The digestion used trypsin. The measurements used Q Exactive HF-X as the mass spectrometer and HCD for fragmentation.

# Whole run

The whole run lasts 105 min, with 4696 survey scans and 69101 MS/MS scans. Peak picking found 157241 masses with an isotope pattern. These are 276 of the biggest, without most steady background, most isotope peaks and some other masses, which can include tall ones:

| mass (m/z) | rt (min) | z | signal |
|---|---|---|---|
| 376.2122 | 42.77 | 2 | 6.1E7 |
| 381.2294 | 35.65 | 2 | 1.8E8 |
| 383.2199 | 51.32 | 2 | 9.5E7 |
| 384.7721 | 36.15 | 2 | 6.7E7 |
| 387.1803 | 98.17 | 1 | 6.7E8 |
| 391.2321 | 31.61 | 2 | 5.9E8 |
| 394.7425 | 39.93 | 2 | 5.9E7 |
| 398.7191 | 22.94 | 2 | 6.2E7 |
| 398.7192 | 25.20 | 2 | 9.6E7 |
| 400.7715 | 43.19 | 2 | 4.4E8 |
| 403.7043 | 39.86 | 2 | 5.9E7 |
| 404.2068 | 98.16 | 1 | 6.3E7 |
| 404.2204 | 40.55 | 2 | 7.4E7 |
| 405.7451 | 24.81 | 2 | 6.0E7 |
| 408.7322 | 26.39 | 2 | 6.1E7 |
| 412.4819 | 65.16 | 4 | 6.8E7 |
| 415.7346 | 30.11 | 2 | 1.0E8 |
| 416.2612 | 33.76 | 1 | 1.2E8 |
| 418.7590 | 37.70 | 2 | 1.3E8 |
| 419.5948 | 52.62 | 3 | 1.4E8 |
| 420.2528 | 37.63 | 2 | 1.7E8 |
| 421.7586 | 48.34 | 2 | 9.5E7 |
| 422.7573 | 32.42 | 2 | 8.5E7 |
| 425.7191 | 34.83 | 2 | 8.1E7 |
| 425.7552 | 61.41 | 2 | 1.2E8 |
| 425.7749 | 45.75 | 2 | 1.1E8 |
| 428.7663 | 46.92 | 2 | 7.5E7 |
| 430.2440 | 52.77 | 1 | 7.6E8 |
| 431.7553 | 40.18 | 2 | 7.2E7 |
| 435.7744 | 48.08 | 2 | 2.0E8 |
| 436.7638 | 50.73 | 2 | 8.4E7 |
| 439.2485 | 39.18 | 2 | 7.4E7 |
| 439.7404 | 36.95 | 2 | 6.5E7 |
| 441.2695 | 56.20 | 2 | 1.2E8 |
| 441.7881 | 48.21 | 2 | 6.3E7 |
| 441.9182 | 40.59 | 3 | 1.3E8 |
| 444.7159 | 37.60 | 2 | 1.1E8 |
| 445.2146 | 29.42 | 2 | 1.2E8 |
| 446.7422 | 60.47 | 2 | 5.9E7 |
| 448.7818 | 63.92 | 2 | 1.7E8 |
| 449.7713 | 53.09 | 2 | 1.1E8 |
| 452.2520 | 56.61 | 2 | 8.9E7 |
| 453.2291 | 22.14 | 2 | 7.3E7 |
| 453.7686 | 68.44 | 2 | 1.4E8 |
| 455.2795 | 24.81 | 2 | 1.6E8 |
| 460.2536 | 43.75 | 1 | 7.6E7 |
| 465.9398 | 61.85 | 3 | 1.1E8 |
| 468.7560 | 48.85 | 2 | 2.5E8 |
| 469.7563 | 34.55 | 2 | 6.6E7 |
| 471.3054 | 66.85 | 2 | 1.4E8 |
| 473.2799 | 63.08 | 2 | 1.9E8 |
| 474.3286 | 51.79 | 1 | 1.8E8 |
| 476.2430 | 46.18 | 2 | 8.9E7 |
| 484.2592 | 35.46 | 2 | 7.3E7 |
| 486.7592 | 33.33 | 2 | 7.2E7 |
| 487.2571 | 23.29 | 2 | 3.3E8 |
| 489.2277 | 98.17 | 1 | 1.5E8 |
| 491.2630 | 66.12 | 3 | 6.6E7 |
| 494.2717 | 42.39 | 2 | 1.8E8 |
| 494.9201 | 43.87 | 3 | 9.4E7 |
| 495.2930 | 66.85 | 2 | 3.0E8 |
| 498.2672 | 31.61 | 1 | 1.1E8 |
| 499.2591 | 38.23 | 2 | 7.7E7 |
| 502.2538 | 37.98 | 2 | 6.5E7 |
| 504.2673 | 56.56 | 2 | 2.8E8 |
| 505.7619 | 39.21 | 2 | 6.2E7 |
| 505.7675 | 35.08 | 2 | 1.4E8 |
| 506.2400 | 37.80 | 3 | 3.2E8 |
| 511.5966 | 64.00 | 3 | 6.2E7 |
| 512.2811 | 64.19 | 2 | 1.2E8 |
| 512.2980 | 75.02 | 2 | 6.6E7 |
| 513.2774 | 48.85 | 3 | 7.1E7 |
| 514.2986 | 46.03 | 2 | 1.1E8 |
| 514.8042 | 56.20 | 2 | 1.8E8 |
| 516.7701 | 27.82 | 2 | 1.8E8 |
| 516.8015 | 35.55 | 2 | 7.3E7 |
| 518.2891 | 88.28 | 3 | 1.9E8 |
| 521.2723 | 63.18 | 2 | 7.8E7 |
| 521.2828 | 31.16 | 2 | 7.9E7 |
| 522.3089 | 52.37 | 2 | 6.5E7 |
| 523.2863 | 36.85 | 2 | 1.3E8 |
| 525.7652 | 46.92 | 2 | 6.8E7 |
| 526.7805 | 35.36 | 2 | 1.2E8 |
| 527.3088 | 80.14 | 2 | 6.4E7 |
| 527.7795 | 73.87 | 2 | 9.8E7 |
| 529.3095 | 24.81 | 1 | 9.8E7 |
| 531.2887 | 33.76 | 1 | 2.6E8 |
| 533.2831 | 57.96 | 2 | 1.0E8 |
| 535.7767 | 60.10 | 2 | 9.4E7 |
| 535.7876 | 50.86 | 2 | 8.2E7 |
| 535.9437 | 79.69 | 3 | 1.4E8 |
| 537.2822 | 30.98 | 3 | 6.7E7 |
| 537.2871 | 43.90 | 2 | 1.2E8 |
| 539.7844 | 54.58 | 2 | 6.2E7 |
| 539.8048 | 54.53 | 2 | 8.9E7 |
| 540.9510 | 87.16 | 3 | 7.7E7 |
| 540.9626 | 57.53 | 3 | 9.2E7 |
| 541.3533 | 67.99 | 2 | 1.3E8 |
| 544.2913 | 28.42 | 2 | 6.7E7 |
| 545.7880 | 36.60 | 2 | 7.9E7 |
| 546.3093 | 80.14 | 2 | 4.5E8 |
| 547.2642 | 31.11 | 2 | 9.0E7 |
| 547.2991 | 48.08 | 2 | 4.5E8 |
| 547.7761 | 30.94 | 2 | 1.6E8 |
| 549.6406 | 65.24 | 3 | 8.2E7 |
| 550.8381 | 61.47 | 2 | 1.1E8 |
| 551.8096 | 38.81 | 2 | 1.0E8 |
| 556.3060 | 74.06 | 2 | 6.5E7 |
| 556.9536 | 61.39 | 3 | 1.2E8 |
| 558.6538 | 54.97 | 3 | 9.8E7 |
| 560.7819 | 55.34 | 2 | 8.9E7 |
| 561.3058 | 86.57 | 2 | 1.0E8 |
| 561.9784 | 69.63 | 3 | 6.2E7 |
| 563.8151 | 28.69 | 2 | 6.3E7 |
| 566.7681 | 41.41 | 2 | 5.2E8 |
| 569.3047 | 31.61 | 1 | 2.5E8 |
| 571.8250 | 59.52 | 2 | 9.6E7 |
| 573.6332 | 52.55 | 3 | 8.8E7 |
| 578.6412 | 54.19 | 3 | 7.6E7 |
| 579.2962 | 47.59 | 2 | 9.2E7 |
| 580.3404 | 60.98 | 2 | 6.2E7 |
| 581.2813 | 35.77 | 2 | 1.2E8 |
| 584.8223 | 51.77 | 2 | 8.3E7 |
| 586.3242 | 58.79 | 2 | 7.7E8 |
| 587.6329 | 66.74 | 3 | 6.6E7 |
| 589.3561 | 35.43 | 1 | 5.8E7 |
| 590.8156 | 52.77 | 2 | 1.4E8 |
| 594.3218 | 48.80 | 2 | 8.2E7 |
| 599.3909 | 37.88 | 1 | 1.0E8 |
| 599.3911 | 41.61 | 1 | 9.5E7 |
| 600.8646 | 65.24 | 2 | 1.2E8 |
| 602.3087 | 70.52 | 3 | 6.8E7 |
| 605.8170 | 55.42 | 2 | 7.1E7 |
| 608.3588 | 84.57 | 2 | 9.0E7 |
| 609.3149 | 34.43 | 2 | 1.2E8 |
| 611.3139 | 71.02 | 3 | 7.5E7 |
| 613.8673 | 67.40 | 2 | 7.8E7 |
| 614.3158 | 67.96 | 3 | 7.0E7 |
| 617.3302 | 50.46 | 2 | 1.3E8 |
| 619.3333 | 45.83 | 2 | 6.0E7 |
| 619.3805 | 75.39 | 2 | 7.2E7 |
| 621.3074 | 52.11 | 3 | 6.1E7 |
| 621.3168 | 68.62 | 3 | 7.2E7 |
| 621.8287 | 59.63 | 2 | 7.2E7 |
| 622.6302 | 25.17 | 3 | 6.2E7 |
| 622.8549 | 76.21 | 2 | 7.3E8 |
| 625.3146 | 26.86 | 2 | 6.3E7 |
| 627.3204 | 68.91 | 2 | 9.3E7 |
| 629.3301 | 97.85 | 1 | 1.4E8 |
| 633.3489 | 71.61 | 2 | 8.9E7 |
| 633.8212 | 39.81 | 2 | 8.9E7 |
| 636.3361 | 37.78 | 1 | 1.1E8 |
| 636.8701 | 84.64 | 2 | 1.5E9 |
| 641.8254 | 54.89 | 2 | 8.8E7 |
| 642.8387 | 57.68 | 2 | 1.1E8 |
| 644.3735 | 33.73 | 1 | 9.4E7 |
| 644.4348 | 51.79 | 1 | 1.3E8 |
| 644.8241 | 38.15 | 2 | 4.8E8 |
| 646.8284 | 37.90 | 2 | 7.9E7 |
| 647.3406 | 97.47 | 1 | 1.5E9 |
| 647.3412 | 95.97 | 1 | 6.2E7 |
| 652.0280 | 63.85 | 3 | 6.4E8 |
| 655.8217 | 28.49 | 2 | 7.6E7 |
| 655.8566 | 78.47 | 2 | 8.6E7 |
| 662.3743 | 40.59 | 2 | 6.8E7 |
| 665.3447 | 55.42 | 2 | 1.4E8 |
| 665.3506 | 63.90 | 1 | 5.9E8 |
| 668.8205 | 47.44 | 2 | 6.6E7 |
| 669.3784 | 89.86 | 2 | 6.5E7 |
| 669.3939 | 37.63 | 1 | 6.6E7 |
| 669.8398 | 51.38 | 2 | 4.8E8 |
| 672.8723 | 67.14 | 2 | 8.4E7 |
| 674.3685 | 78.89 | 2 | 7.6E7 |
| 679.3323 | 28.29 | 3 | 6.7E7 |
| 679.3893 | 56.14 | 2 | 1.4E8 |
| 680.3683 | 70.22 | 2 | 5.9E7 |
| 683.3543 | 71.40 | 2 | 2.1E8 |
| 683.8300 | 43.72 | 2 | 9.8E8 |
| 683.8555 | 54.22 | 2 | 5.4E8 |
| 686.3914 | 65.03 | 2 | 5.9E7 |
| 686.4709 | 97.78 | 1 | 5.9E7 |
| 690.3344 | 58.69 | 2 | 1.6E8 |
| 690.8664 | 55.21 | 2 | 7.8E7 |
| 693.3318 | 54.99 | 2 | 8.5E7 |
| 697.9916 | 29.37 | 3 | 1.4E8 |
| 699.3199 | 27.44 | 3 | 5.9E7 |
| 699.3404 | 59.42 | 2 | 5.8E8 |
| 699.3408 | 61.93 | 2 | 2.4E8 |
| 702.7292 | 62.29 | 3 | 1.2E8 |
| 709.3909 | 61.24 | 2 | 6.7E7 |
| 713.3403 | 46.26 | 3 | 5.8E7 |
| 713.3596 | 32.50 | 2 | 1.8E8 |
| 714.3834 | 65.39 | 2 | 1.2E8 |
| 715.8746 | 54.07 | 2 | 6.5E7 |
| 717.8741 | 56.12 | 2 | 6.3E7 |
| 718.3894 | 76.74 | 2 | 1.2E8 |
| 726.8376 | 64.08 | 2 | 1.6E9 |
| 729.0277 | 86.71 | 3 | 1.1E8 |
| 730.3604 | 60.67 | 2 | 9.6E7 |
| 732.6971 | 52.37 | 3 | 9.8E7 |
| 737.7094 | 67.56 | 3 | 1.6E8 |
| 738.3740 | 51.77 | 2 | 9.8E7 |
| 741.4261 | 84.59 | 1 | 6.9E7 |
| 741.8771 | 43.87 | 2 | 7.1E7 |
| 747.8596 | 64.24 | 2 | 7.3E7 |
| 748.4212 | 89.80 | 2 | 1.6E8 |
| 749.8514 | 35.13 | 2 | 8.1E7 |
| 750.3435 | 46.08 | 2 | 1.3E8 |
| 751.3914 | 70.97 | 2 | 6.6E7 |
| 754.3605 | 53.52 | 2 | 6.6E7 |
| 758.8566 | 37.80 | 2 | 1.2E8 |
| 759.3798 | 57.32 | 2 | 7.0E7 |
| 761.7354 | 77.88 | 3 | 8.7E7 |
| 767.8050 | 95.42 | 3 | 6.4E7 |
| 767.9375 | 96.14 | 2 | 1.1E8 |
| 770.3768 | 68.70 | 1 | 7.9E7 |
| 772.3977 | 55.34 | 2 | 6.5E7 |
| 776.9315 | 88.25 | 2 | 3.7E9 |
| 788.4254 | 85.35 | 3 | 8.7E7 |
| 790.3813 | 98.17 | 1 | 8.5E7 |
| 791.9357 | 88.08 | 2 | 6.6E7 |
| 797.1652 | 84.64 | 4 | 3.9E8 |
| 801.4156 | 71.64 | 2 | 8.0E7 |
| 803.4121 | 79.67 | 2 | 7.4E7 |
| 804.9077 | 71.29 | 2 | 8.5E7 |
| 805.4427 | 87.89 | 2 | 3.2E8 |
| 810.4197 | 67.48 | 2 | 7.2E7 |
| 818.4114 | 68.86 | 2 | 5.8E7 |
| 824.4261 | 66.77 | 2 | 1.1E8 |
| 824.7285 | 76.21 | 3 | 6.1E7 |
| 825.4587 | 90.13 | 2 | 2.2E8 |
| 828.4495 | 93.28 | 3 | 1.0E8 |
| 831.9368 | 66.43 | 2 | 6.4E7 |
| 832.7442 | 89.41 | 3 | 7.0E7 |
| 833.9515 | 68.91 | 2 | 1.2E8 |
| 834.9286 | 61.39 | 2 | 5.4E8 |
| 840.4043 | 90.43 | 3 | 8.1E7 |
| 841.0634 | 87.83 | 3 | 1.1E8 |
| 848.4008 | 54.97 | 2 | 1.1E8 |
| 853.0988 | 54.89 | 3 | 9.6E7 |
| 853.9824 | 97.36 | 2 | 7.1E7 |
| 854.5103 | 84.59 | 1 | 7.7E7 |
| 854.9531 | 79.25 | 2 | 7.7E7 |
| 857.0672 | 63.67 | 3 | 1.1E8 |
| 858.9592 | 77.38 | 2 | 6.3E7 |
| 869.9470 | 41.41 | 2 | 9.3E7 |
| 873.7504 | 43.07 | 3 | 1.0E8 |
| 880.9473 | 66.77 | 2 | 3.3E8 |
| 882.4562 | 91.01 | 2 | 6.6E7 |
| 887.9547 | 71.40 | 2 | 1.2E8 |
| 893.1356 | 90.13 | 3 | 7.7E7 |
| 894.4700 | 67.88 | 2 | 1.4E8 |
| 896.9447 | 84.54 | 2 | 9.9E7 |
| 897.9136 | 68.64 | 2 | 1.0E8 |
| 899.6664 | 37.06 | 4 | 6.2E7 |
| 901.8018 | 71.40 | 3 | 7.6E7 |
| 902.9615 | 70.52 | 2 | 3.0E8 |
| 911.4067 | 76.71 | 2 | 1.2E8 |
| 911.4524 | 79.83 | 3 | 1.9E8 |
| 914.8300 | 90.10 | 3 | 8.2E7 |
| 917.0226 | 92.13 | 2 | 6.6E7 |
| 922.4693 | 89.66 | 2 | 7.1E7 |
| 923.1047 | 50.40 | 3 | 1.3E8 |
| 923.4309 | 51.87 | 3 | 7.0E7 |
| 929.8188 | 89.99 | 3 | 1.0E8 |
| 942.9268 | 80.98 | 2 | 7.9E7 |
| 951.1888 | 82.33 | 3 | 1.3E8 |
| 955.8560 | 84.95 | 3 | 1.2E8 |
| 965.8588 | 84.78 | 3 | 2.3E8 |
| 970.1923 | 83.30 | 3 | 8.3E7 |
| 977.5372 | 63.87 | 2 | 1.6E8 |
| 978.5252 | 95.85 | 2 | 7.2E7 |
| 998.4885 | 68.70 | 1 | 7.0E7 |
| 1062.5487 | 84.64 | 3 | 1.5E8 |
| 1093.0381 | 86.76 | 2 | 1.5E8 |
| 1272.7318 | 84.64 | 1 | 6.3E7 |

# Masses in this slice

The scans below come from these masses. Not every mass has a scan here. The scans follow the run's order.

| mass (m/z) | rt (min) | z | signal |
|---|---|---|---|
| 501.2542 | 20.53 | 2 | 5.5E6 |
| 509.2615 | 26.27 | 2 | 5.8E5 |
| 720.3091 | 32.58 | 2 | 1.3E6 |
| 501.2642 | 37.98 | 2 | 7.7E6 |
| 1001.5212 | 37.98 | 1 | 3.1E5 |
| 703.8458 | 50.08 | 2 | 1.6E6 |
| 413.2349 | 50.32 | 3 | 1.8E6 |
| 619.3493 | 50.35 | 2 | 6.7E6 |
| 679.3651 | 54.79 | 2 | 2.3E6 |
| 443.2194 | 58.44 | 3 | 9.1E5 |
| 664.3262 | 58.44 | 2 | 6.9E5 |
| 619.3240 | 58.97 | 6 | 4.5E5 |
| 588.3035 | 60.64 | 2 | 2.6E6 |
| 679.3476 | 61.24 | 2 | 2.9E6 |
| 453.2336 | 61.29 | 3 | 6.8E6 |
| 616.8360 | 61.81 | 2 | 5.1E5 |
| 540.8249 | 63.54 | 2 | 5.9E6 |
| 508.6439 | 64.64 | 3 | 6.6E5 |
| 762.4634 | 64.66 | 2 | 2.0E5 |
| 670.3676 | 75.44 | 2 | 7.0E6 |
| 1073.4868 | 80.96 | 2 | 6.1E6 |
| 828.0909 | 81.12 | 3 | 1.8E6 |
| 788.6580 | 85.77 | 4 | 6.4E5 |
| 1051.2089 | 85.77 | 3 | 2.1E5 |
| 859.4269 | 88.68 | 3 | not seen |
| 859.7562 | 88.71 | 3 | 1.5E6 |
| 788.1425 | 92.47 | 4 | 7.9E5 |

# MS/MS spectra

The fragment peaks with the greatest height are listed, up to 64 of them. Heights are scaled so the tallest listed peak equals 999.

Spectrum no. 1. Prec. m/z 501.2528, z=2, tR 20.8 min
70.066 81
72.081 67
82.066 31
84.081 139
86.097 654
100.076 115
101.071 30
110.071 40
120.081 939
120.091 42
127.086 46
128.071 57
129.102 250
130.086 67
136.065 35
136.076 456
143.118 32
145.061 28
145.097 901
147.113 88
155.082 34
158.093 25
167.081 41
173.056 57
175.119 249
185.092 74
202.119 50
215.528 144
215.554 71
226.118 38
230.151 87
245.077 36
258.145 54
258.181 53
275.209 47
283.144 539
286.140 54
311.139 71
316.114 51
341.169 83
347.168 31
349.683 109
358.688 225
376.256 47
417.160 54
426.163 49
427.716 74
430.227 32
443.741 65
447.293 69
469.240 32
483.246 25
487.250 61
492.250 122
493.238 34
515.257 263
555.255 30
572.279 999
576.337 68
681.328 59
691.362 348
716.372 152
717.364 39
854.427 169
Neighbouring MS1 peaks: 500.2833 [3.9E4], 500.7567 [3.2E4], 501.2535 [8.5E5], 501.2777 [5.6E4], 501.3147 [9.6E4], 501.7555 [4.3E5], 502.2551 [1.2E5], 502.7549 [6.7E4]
What it could be:
1) FYDEATKK, probability 99%
Assigned peaks:
imm(F)	120.08
a2	283.14
imm(Y)	136.08
y6	691.36
y1-H2O	129.10
y7	854.43
imm(K-NH3)	84.08
prec-H2O^2	492.25
y1	147.11
y7^2	427.72
b2	311.14
y4	447.29
y5	576.34
y1-NH3	130.09
int. DEAT	417.16
y2-NH3	258.18
int. DEA	316.11
b3	426.16
y3	376.26
y2	275.21
int. EATK	430.23

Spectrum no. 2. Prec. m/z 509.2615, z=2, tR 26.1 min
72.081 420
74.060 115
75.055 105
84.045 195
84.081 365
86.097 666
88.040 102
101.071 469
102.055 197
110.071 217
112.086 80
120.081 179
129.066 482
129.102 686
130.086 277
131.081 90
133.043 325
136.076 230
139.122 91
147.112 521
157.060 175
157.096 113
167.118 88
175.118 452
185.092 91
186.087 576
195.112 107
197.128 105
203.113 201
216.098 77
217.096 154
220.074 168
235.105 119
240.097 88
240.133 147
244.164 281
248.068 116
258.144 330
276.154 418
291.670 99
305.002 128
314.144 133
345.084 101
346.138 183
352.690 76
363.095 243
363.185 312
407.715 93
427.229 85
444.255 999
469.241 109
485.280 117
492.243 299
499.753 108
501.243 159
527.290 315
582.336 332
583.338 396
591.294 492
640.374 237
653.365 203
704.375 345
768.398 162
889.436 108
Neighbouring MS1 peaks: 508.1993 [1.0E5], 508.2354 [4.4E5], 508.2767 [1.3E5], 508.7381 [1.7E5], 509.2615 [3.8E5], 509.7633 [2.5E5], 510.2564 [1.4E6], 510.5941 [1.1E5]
What it could be:
1) GAGQIM[+15.9949]PTAR, probability 98%
Assigned peaks:
y4	444.26
imm(L/I)	86.10
b3	186.09
y5	591.29
b2	129.07
a2	101.07
y1	175.12
y6	704.38
y5-CH4SO	527.29
y6-CH4SO	640.37
imm(Q-NH3)	84.05
b4	314.14
imm(T)	74.06
y7-H2O^2	407.72
b5	427.23
imm(R-NH3)	112.09
y6^2	352.69

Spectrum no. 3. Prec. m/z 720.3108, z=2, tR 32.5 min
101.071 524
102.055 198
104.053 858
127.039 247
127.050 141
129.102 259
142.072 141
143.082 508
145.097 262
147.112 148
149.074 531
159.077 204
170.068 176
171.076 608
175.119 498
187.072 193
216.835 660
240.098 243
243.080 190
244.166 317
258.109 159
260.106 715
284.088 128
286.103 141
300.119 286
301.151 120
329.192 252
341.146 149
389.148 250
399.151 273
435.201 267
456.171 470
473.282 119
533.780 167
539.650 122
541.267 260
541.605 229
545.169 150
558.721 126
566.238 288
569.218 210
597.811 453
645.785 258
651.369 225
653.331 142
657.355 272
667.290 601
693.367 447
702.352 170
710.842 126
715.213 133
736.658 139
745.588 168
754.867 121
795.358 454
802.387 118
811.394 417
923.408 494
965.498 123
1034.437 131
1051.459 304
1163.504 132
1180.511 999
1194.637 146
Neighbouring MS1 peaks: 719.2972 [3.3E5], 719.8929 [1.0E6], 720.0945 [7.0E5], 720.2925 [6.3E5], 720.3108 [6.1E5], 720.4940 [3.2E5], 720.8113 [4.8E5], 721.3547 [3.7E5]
What it could be:
1) MQEQQQTMMER, probability 99%
Assigned peaks:
y9	1180.51
imm(M)	104.05
b2	260.11
y5	667.29
imm(Q)	101.07
y1	175.12
y7	923.41
y6	795.36
y8	1051.46
y4	566.24
y3	435.20
y10-H2O^2	645.79
b3	389.15
imm(E)	102.06
b2-NH3	243.08
y8-NH3	1034.44

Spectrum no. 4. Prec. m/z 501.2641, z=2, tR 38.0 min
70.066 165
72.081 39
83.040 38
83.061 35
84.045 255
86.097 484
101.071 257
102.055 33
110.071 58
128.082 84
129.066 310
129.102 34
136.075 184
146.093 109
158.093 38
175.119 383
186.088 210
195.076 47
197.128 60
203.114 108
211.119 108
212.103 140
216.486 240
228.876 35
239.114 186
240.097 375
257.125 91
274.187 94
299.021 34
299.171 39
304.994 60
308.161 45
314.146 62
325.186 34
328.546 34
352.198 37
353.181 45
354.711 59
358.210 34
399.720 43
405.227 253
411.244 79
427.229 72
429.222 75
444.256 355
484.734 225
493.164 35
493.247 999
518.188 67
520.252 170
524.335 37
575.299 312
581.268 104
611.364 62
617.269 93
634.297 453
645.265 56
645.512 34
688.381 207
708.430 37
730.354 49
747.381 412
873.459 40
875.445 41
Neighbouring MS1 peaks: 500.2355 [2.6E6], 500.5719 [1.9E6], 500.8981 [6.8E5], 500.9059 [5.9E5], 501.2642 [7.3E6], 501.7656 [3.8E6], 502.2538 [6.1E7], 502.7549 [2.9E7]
Compared with scan 2, the neutral mass is about 15.99 Da lighter. The peaks in common include scan 2's b2, b3, b4, b5, y1 and y4. Moved by the same mass: scan 2's y5 to 575.30, y6 to 688.38.
What it could be:
1) GAGQIMPTAR, probability 99%
Assigned peaks:
imm(L/I)	86.10
y1	175.12
y4	444.26
y5	575.30
b2	129.07
a2	101.07
imm(Q-NH3)	84.05
b3	186.09
y6	688.38
imm(P)	70.07
int. AGQ	257.13
b5	427.23
b4	314.15
y7-H2O^2	399.72
y8	873.46
int. GQI	299.17
a3	158.09

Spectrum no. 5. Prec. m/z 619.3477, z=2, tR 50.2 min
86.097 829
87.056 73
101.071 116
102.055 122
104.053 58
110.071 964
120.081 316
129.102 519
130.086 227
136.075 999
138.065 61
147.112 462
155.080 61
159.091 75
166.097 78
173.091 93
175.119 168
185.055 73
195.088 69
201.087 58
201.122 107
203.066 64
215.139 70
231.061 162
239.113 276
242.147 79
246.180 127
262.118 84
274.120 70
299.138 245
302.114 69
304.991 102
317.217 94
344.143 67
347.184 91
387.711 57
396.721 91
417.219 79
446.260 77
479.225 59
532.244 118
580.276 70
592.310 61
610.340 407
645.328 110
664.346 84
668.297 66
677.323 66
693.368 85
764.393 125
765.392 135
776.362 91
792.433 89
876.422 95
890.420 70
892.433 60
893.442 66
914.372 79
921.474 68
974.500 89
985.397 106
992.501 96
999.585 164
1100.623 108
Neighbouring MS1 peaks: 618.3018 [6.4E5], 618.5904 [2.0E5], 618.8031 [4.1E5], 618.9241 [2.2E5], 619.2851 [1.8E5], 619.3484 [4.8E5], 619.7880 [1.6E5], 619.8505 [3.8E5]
What it could be:
1) HTLNNLIDAVK, probability 99%
Assigned peaks:
imm(H)	110.07
imm(L/I)	86.10
y1-H2O	129.10
y1	147.11
prec-H2O^2	610.34
b2	239.11
y1-NH3	130.09
y9	999.59
y2	246.18
y10	1100.62
b9	992.50
y3	317.22
b6^2	347.18
b9-H2O	974.50
b6	693.37
imm(N)	87.06
int. TL	215.14
b5	580.28
b8	921.47

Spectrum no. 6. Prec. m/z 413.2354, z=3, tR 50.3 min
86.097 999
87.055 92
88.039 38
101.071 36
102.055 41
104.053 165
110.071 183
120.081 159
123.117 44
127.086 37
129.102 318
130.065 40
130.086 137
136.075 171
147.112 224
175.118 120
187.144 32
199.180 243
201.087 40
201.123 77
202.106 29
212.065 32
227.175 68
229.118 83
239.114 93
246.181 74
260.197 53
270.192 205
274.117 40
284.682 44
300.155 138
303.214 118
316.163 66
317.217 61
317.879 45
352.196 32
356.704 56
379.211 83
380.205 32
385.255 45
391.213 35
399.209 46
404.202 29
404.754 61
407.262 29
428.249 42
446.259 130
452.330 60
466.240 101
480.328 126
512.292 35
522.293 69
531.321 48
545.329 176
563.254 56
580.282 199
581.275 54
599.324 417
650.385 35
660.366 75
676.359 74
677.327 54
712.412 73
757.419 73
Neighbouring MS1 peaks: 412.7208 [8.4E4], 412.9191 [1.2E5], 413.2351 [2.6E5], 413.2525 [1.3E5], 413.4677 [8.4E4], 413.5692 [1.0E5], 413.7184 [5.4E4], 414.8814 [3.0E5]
The same neutral mass as scan 5, at another charge and at about the same time. Shared peaks include scan 5's b2, b5, y1, y2 and y3.
What it could be:
1) HTLNNLIDAVK, probability 99%
Assigned peaks:
imm(L/I)	86.10
y1-H2O	129.10
y1	147.11
b5	580.28
imm(H)	110.07
y5	545.33
int. IDA	300.16
y1-NH3	130.09
b4	466.24
b2	239.11
imm(N)	87.06
y2	246.18
y3	317.22
b5-NH3	563.25
imm(D)	88.04
b3	352.20
Probable co-eluting peptide: RIPLPELDKR/3 at m/z 412.92, with y1 175.12, b2 270.19, y2 303.21, b4 480.33, y4 531.32, y5 660.37, y6 757.42

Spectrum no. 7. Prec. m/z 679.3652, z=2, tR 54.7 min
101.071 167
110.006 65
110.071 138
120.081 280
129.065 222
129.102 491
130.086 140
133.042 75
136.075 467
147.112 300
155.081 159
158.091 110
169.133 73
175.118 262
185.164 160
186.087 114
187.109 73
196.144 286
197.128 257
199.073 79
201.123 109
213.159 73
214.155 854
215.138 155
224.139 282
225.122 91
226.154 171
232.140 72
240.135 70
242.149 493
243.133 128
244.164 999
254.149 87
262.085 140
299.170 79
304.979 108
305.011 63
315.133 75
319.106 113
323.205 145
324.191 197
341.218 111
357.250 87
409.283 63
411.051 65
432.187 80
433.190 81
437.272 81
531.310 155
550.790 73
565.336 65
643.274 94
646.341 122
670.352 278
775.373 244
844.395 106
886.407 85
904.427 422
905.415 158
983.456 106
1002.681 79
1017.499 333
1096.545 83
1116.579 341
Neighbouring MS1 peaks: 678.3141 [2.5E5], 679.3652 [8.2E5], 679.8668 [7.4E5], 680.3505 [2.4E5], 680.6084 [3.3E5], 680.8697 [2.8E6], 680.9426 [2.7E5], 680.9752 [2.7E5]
What it could be:
1) QIVIEEDSSLPK, probability 99%
Assigned peaks:
y2	244.16
a2	214.16
b2	242.15
y1-H2O	129.10
y8	904.43
y10	1116.58
y9	1017.50
y1	147.11
b2-H2O	224.14
prec-H2O^2	670.35
y7	775.37
b3-NH3	324.19
y2-H2O	226.15
a1	101.07
int. IV-CO	185.16
y5	531.31
int. IE-CO	215.14
b3-H2O	323.21
y1-NH3	130.09
int. IE	243.13
y6	646.34
b3	341.22
int. SL	201.12
b9-H2O	983.46
b2-NH3	225.12
y3	357.25
y8-H2O	886.41
b10-H2O	1096.55
b4-NH3	437.27
int. IV	213.16
b5-H2O	565.34

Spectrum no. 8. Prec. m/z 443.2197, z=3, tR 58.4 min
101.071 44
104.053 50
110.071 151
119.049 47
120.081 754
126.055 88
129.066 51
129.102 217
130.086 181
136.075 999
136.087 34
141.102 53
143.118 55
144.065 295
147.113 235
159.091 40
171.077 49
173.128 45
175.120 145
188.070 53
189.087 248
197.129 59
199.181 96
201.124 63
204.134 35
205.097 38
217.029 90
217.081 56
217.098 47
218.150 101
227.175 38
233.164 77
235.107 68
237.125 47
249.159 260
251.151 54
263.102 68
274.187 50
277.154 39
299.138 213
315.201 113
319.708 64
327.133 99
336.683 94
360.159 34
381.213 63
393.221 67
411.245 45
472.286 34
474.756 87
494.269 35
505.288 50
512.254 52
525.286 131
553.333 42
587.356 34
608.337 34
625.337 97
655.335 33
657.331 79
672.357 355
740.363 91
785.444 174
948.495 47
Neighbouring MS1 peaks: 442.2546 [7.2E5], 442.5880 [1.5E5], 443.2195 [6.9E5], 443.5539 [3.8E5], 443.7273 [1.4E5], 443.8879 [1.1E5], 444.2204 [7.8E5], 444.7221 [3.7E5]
What it could be:
1) DTYYIFNHVR, probability 99%
Assigned peaks:
imm(Y)	136.08
imm(F)	120.08
y5	672.36
int. YI-CO	249.16
a2	189.09
int. YY-CO	299.14
y6	785.44
imm(H)	110.07
y1	175.12
y4	525.29
int. YY	327.13
y5^2	336.68
y7^2	474.76
y6^2	393.22
b2	217.08
y2	274.19
y7	948.50
y3	411.25
int. YI	277.15
y5-NH3	655.34

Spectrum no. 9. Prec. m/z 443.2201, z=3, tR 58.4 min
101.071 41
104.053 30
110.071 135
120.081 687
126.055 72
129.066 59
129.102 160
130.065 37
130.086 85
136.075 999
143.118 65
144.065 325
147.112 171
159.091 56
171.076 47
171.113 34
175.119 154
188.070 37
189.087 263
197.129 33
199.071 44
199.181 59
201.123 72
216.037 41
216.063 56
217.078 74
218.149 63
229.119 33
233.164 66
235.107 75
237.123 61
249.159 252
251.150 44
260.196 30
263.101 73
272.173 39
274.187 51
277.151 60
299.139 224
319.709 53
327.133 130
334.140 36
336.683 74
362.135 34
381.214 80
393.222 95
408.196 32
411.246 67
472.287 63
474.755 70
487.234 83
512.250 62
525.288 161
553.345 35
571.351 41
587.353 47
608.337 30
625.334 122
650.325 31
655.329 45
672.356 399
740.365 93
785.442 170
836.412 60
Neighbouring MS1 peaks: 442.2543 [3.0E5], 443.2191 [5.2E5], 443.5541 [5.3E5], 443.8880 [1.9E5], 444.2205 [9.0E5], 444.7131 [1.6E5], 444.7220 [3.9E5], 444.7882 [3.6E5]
Same precursor as scan 8 and at about the same time. Shared peaks include scan 8's y2, y3, y4, y5, y5^2, y6, y6^2 and y7^2.
What it could be:
1) DTYYIFNHVR, probability 99%
Assigned peaks:
imm(Y)	136.08
imm(F)	120.08
y5	672.36
a2	189.09
int. YY-CO	299.14
y6	785.44
y4	525.29
y1	175.12
imm(H)	110.07
int. YY	327.13
y6^2	393.22
y5^2	336.68
b2	217.08
y7^2	474.76
y3	411.25
y2	274.19
y5-NH3	655.33
b2-H2O	199.07
b3-H2O	362.14

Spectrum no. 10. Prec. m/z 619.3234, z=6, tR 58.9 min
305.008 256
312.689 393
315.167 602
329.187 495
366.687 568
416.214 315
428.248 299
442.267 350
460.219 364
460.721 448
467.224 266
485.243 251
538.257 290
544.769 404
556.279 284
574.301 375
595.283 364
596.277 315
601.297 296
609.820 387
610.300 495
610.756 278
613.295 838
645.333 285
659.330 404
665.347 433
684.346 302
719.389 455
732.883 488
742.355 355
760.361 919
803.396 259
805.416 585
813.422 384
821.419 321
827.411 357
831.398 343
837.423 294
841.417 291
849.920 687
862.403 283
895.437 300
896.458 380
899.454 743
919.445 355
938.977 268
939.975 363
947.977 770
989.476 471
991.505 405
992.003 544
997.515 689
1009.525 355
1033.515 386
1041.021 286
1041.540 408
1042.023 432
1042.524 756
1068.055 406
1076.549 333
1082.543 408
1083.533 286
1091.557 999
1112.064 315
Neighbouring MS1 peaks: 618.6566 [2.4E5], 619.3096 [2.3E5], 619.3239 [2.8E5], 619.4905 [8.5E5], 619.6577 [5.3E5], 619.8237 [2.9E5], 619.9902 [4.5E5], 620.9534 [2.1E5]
What it could be: unassigned

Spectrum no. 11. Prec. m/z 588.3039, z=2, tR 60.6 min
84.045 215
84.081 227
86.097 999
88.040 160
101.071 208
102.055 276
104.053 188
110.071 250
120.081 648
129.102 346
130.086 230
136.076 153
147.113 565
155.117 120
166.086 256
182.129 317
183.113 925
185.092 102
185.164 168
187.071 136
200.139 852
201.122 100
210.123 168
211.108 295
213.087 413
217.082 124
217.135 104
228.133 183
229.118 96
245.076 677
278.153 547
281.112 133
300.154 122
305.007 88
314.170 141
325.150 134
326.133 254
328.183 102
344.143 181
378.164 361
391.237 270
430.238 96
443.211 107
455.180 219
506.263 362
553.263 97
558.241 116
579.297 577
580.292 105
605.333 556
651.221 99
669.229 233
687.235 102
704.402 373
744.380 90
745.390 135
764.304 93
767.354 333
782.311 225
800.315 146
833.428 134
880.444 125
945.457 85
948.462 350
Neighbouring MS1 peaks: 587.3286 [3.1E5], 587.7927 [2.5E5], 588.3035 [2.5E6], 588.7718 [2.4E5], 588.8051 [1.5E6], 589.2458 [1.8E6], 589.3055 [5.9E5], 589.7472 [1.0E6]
What it could be:
1) QVDEVVDIMK, probability 99%
Assigned peaks:
imm(L/I)	86.10
a2	200.14
int. DE	245.08
prec-H2O^2	579.30
y1	147.11
y5	605.33
y2	278.15
y6	704.40
y4	506.26
y8	948.46
y1-H2O	129.10
b7-H2O	767.35
b2-NH3	211.11
imm(E)	102.06
y3	391.24
b3-NH3	326.13
y1-NH3	130.09
imm(K-NH3)	84.08
b4-NH3	455.18
imm(E-H2O)	84.05
a1	101.07
imm(M)	104.05
b2	228.13
int. VDE	344.14
b2-H2O	210.12
imm(D)	88.04
int. VVD	314.17
b3-H2O	325.15
b8-H2O	880.44
int. DE-CO	217.08
int. VDEV	443.21
int. EVV	328.18
int. EV-CO	201.12
b5-H2O	553.26
int. EV	229.12

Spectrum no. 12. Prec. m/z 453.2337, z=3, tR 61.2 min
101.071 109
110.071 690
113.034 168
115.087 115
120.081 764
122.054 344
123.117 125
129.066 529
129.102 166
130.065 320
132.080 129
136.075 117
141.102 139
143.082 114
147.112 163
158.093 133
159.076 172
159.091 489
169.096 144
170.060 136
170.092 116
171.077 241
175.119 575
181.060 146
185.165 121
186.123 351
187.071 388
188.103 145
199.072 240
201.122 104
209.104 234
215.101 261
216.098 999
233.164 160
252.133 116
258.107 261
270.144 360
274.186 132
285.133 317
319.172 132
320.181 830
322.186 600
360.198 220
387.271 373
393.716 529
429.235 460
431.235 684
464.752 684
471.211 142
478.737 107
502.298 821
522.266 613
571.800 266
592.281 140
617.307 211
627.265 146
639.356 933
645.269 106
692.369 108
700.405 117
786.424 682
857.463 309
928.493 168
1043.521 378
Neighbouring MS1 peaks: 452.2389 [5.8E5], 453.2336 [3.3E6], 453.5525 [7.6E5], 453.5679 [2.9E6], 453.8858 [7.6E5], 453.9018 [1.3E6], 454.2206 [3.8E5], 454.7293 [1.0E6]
What it could be:
1) TNVDAAFHDLVR, probability 99%
Assigned peaks:
b2	216.10
y5	639.36
y5^2	320.18
y4	502.30
imm(F)	120.08
imm(H)	110.07
y8^2	464.75
y6	786.42
y9^2	522.27
y1	175.12
y6^2	393.72
y7^2	429.24
int. DA	187.07
y9	1043.52
y3	387.27
int. FH	285.13
y7	857.46
y10^2	571.80
int. DAA	258.11
int. VD	215.10
b2-NH3	199.07
int. DA-CO	159.08
y8	928.49
a2	188.10
y1-NH3	158.09
y2	274.19
int. AA-CO	115.09
int. AA	143.08

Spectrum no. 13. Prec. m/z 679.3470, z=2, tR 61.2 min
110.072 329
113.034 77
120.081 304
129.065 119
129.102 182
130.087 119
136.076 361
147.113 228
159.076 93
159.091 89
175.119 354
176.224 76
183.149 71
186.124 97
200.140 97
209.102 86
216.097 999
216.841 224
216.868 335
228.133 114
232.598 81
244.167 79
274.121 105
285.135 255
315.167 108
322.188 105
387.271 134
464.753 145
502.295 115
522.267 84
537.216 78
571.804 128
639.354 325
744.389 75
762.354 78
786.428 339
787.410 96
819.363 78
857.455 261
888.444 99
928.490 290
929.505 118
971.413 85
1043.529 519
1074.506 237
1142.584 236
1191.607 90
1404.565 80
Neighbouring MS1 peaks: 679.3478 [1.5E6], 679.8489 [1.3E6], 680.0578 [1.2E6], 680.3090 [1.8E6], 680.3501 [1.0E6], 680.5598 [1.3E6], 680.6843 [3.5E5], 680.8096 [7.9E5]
The same neutral mass as scan 12, at another charge and at about the same time. The peaks in common include scan 12's y5, y6, y7, y8, y8^2, y9, y9^2 and y10^2.
What it could be:
1) TNVDAAFHDLVR, probability 99%
Assigned peaks:
b2	216.10
y9	1043.53
y1	175.12
y6	786.43
imm(H)	110.07
y5	639.35
imm(F)	120.08
y8	928.49
y7	857.46
int. FH	285.14
y10	1142.58
y8^2	464.75
y3	387.27
y10^2	571.80
y4	502.30
b3	315.17
b9	971.41
y9^2	522.27

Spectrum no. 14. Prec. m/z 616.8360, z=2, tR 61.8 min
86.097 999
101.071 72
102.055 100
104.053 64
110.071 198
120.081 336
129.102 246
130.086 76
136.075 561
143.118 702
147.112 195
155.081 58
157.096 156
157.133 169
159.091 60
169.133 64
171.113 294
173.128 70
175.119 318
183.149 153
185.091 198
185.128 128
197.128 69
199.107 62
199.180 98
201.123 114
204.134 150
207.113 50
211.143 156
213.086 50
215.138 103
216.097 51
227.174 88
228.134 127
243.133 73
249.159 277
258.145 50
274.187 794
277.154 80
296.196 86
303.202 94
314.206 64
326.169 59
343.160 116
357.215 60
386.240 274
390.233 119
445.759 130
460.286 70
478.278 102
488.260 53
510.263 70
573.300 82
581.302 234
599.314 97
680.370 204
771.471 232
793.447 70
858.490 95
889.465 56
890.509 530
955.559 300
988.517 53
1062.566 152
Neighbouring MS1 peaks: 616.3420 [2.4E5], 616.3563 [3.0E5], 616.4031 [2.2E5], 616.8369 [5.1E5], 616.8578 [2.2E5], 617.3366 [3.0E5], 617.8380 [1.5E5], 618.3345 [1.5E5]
What it could be:
1) GIGDPLVATYAR, probability 99%
Assigned peaks:
imm(L/I)	86.10
a2	143.12
imm(Y)	136.08
y8	890.51
y1	175.12
b2	171.11
y5	581.30
y6	680.37
int. DP-CO	185.09
int. PL	211.14
int. PL-CO	183.15
y10	1062.57
y8^2	445.76
b3	228.13
b4	343.16
y7	793.45
y4	510.26
int. DPL	326.17
y9-NH3	988.52
int. DP	213.09

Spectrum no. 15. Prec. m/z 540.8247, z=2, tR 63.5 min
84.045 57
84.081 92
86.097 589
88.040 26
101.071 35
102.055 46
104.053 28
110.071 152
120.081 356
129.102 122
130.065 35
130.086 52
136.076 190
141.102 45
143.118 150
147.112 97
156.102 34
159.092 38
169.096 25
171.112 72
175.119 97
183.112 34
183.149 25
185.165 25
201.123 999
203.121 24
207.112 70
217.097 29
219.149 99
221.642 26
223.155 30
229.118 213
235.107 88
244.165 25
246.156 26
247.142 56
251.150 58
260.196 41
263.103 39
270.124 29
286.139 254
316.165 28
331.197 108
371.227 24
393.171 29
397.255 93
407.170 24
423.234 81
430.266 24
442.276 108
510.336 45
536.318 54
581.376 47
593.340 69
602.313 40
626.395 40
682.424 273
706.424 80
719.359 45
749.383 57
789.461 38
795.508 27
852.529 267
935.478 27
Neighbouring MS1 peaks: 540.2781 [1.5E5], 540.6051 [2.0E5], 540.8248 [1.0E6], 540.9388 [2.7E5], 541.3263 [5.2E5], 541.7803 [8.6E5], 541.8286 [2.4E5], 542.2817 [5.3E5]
What it could be:
1) DIGITALHIK, probability 99%
Assigned peaks:
a2	201.12
imm(L/I)	86.10
y6	682.42
y8	852.53
b3	286.14
b2	229.12
imm(H)	110.07
int. IG-CO	143.12
y1-H2O	129.10
y1	147.11
y3	397.26
imm(K-NH3)	84.08
int. TALH	423.23
int. IG	171.11
int. LH	251.15
y1-NH3	130.09
y5	581.38
y4	510.34
y2	260.20
int. LH-CO	223.16
y7	795.51
a1	88.04

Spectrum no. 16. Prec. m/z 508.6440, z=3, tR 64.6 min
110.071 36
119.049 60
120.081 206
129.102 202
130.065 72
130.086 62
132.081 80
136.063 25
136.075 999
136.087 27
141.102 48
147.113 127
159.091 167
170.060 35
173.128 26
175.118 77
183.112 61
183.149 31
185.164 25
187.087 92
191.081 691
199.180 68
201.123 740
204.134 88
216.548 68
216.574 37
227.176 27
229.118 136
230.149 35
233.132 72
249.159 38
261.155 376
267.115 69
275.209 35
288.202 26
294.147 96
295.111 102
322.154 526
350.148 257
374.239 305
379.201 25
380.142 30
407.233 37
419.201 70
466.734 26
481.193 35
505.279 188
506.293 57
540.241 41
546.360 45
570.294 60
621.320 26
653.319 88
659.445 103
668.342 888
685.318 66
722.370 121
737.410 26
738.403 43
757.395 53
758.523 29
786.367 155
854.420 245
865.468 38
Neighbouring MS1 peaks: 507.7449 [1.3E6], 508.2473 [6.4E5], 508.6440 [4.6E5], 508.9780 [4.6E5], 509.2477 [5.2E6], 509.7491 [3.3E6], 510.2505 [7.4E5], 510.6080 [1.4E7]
What it could be:
1) LPAAGAGDLVLATVKK, probability 90%
Assigned peaks:
y1-H2O	129.10
y1	147.11
y6	659.45
b8	653.32
y1-NH3	130.09
y5	546.36
b10	865.47
y2	275.21
a2	183.15
y7	758.52

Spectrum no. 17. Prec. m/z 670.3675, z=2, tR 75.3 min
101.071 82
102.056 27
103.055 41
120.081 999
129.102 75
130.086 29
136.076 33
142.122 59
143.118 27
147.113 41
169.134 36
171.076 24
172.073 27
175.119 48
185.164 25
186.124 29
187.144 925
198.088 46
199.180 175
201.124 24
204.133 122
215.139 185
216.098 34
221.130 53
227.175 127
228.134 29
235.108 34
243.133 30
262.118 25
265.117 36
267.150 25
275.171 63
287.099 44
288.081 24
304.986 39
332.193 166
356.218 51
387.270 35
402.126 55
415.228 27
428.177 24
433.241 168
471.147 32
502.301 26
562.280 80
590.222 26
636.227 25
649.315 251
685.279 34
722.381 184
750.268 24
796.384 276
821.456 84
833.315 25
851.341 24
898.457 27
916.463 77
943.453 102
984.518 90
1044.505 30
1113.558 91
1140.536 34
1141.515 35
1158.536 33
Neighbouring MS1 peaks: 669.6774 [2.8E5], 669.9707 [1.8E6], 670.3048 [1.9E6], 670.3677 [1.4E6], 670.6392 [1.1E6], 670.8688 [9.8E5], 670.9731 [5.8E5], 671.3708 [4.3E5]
What it could be:
1) LLEYVGYDVLR, probability 99%
Assigned peaks:
y6	722.38
a2	199.18
b2	227.18
y9	1113.56
y8	984.52
y7	821.46
b3	356.22
y1	175.12
y3	387.27
imm(Y)	136.08
imm(E)	102.06
y4	502.30

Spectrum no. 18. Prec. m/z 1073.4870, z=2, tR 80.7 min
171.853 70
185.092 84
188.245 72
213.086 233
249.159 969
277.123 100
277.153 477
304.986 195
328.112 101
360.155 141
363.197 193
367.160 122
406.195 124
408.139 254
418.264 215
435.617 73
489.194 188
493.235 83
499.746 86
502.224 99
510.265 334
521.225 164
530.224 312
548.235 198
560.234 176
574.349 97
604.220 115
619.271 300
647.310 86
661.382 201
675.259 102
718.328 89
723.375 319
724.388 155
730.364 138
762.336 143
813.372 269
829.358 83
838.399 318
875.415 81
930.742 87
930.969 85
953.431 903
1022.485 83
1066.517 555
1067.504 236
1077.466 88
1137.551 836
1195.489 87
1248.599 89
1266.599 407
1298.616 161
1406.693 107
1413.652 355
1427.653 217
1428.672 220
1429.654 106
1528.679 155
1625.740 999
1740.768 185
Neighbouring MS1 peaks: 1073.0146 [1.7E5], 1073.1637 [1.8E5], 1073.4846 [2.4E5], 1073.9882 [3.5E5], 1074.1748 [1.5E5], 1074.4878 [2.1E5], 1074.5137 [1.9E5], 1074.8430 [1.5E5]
What it could be: unassigned

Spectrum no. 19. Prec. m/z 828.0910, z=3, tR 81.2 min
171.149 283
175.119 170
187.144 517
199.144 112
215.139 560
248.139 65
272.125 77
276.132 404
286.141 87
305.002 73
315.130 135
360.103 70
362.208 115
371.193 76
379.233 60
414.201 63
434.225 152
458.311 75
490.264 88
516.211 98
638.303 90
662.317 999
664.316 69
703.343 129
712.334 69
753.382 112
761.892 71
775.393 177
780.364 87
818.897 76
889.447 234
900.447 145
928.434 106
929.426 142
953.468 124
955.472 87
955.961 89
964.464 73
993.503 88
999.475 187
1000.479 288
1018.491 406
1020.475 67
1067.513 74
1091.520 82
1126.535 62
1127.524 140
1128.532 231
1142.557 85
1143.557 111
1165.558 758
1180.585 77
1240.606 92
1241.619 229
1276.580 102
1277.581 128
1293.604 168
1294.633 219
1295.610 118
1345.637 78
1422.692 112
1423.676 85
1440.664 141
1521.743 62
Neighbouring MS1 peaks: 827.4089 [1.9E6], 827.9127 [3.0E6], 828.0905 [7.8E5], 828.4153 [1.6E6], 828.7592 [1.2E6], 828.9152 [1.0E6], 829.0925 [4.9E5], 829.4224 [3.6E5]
What it could be:
1) VVGDLAQFMVQNNLNEHDVLAR, probability 99%
Assigned peaks:
a2	171.15
y11	1294.63
y1	175.12
y15^2	900.45
y12-NH3^2	703.34
y8	953.47
y12	1422.69
b2	199.14
y16-NH3^2	955.96
b17^2	955.47
y20^2	1142.56
y10	1180.59
b4	371.19
y4	458.31
y16^2	964.46

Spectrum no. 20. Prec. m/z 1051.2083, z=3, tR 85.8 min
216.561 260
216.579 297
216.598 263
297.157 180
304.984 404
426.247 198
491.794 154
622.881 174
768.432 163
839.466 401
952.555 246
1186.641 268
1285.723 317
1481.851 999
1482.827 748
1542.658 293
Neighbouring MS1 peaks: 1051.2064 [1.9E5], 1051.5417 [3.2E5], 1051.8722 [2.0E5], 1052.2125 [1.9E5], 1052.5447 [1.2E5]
What it could be:
1) AAEFLMEHNQGENAKPVVSFIAGLTAPPGR, probability 90%
Assigned peaks:
y15	1481.85
y9	839.47
y13	1285.72
b14	1542.66
y12	1186.64
y10	952.56
y4	426.25
y8	768.43

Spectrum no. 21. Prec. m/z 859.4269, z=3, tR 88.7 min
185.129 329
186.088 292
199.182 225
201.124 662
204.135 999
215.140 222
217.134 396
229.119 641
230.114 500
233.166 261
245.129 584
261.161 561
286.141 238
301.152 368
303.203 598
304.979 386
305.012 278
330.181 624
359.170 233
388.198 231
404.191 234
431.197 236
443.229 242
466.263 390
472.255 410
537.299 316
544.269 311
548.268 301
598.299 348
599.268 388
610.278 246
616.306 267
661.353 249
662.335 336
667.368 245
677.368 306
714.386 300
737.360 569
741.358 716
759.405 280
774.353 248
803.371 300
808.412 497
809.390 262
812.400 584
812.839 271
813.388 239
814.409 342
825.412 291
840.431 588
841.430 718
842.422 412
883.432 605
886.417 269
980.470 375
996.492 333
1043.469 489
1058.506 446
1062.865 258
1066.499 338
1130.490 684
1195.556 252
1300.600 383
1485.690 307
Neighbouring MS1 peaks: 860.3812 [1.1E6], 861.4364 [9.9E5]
What it could be:
1) LSFVDVATGSLGQGLSC[+57.0215]SAGMAYVGK with an M+1 precursor, probability 90%
Assigned peaks:
y2	204.14
y11	1130.49
b2	201.12
b3-H2O	330.18
y9	883.43
y3	303.20
int. ATG	230.11
y10	1043.47
y4	466.26
y13	1300.60
y5	537.30
b5-H2O	544.27
y15	1485.69
b7-H2O	714.39
b6	661.35
int. DVA	286.14

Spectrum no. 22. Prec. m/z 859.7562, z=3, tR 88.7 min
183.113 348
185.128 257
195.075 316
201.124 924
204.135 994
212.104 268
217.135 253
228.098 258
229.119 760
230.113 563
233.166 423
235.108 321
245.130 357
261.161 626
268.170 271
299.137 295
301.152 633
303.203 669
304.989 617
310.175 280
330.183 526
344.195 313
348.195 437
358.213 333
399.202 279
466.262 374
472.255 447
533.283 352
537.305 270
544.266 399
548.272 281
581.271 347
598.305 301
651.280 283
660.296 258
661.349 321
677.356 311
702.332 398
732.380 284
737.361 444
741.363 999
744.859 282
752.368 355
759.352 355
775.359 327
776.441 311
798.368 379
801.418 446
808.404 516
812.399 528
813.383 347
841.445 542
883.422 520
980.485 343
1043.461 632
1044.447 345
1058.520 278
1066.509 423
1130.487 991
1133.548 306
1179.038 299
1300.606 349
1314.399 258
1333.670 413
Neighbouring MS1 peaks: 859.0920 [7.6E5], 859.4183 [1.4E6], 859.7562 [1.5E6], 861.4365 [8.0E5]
What it could be:
1) LSFVDVATGSLGQGLSC[+57.0215]SAGMAYVGK with an M+2 precursor, probability 75%
2) LSFVDVATGSLGQ[+0.9840]GLSC[+57.0215]SAGMAYVGK with an M+1 precursor, probability 15%
Assigned peaks for the first candidate:
y2	204.14
y11	1130.49
b2	201.12
y3	303.20
y10	1043.46
int. ATG	230.11
b3-H2O	330.18
y9	883.42
b3	348.20
y4	466.26
y13	1300.61
b2-H2O	183.11
b6	661.35
b7	732.38
y5	537.31
int. ATG-H2O	212.10

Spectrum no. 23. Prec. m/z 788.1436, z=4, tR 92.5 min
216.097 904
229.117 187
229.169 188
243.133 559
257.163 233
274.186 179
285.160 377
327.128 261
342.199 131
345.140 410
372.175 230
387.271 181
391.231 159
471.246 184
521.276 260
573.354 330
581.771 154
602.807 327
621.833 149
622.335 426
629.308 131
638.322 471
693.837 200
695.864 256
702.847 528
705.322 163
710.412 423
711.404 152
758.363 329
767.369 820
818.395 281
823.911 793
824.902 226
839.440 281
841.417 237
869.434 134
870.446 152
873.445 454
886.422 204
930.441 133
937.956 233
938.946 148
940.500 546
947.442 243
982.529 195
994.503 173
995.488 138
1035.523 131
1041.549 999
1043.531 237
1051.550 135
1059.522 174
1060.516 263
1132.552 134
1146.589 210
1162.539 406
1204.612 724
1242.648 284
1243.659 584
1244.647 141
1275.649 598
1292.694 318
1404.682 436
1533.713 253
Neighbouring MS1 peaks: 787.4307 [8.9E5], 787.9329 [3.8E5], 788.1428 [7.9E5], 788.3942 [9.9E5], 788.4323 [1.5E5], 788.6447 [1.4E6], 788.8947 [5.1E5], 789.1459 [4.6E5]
What it could be:
1) NTEIGNKEFELEVLEEAYTTEHWLVR, probability 99%
Assigned peaks:
y8	1041.55
b2	216.10
y12^2	767.37
y13^2	823.91
y9	1204.61
y10	1275.65
int. EI	243.13
y7	940.50
b11^2	638.32
b15^2	873.45
b12	1404.68
y5	710.41
b3	345.14
b10	1162.54
y4	573.35
y12-H2O^2	758.36
y9^2	602.81
y6	839.44
b3-H2O	327.13
y8^2	521.28
y12	1533.71
b16^2	937.96
y2-NH3	257.16
int. ELE	372.18
b8	886.42
b12-H2O^2	693.84
int. EV	229.12
int. ELEV	471.25
y3	387.27
y2	274.19
y16^2	994.50
b10^2	581.77
y18^2	1132.55
int. LEV	342.20
b11-H2O^2	629.31

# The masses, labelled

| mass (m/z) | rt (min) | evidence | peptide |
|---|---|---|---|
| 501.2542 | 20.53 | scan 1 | FYDEATKK |
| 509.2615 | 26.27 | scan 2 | GAGQIM[+15.9949]PTAR |
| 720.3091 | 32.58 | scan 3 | MQEQQQTMMER |
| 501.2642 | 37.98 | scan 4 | GAGQIMPTAR |
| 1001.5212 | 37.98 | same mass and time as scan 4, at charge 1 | GAGQIMPTAR |
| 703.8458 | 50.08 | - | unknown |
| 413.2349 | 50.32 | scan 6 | HTLNNLIDAVK |
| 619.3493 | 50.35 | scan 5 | HTLNNLIDAVK |
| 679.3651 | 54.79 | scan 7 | QIVIEEDSSLPK |
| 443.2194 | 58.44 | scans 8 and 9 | DTYYIFNHVR |
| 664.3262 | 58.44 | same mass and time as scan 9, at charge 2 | DTYYIFNHVR |
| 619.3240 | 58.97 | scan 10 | unknown |
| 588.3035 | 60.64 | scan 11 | QVDEVVDIMK |
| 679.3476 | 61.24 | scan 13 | TNVDAAFHDLVR |
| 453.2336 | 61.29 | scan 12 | TNVDAAFHDLVR |
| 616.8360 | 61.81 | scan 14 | GIGDPLVATYAR |
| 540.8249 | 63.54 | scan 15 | DIGITALHIK |
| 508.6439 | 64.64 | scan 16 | LPAAGAGDLVLATVKK |
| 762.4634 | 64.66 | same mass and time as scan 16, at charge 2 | LPAAGAGDLVLATVKK |
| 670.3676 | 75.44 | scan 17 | LLEYVGYDVLR |
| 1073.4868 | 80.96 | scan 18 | unknown |
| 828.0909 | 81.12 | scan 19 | VVGDLAQFMVQNNLNEHDVLAR |
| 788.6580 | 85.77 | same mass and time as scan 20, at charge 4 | AAEFLMEHNQGENAKPVVSFIAGLTAPPGR |
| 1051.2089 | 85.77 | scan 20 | AAEFLMEHNQGENAKPVVSFIAGLTAPPGR |
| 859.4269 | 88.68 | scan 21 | LSFVDVATGSLGQGLSC[+57.0215]SAGMAYVGK with an M+1 precursor |
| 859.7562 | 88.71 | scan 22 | LSFVDVATGSLGQGLSC[+57.0215]SAGMAYVGK with an M+2 precursor (uncertain) |
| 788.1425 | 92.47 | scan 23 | NTEIGNKEFELEVLEEAYTTEHWLVR |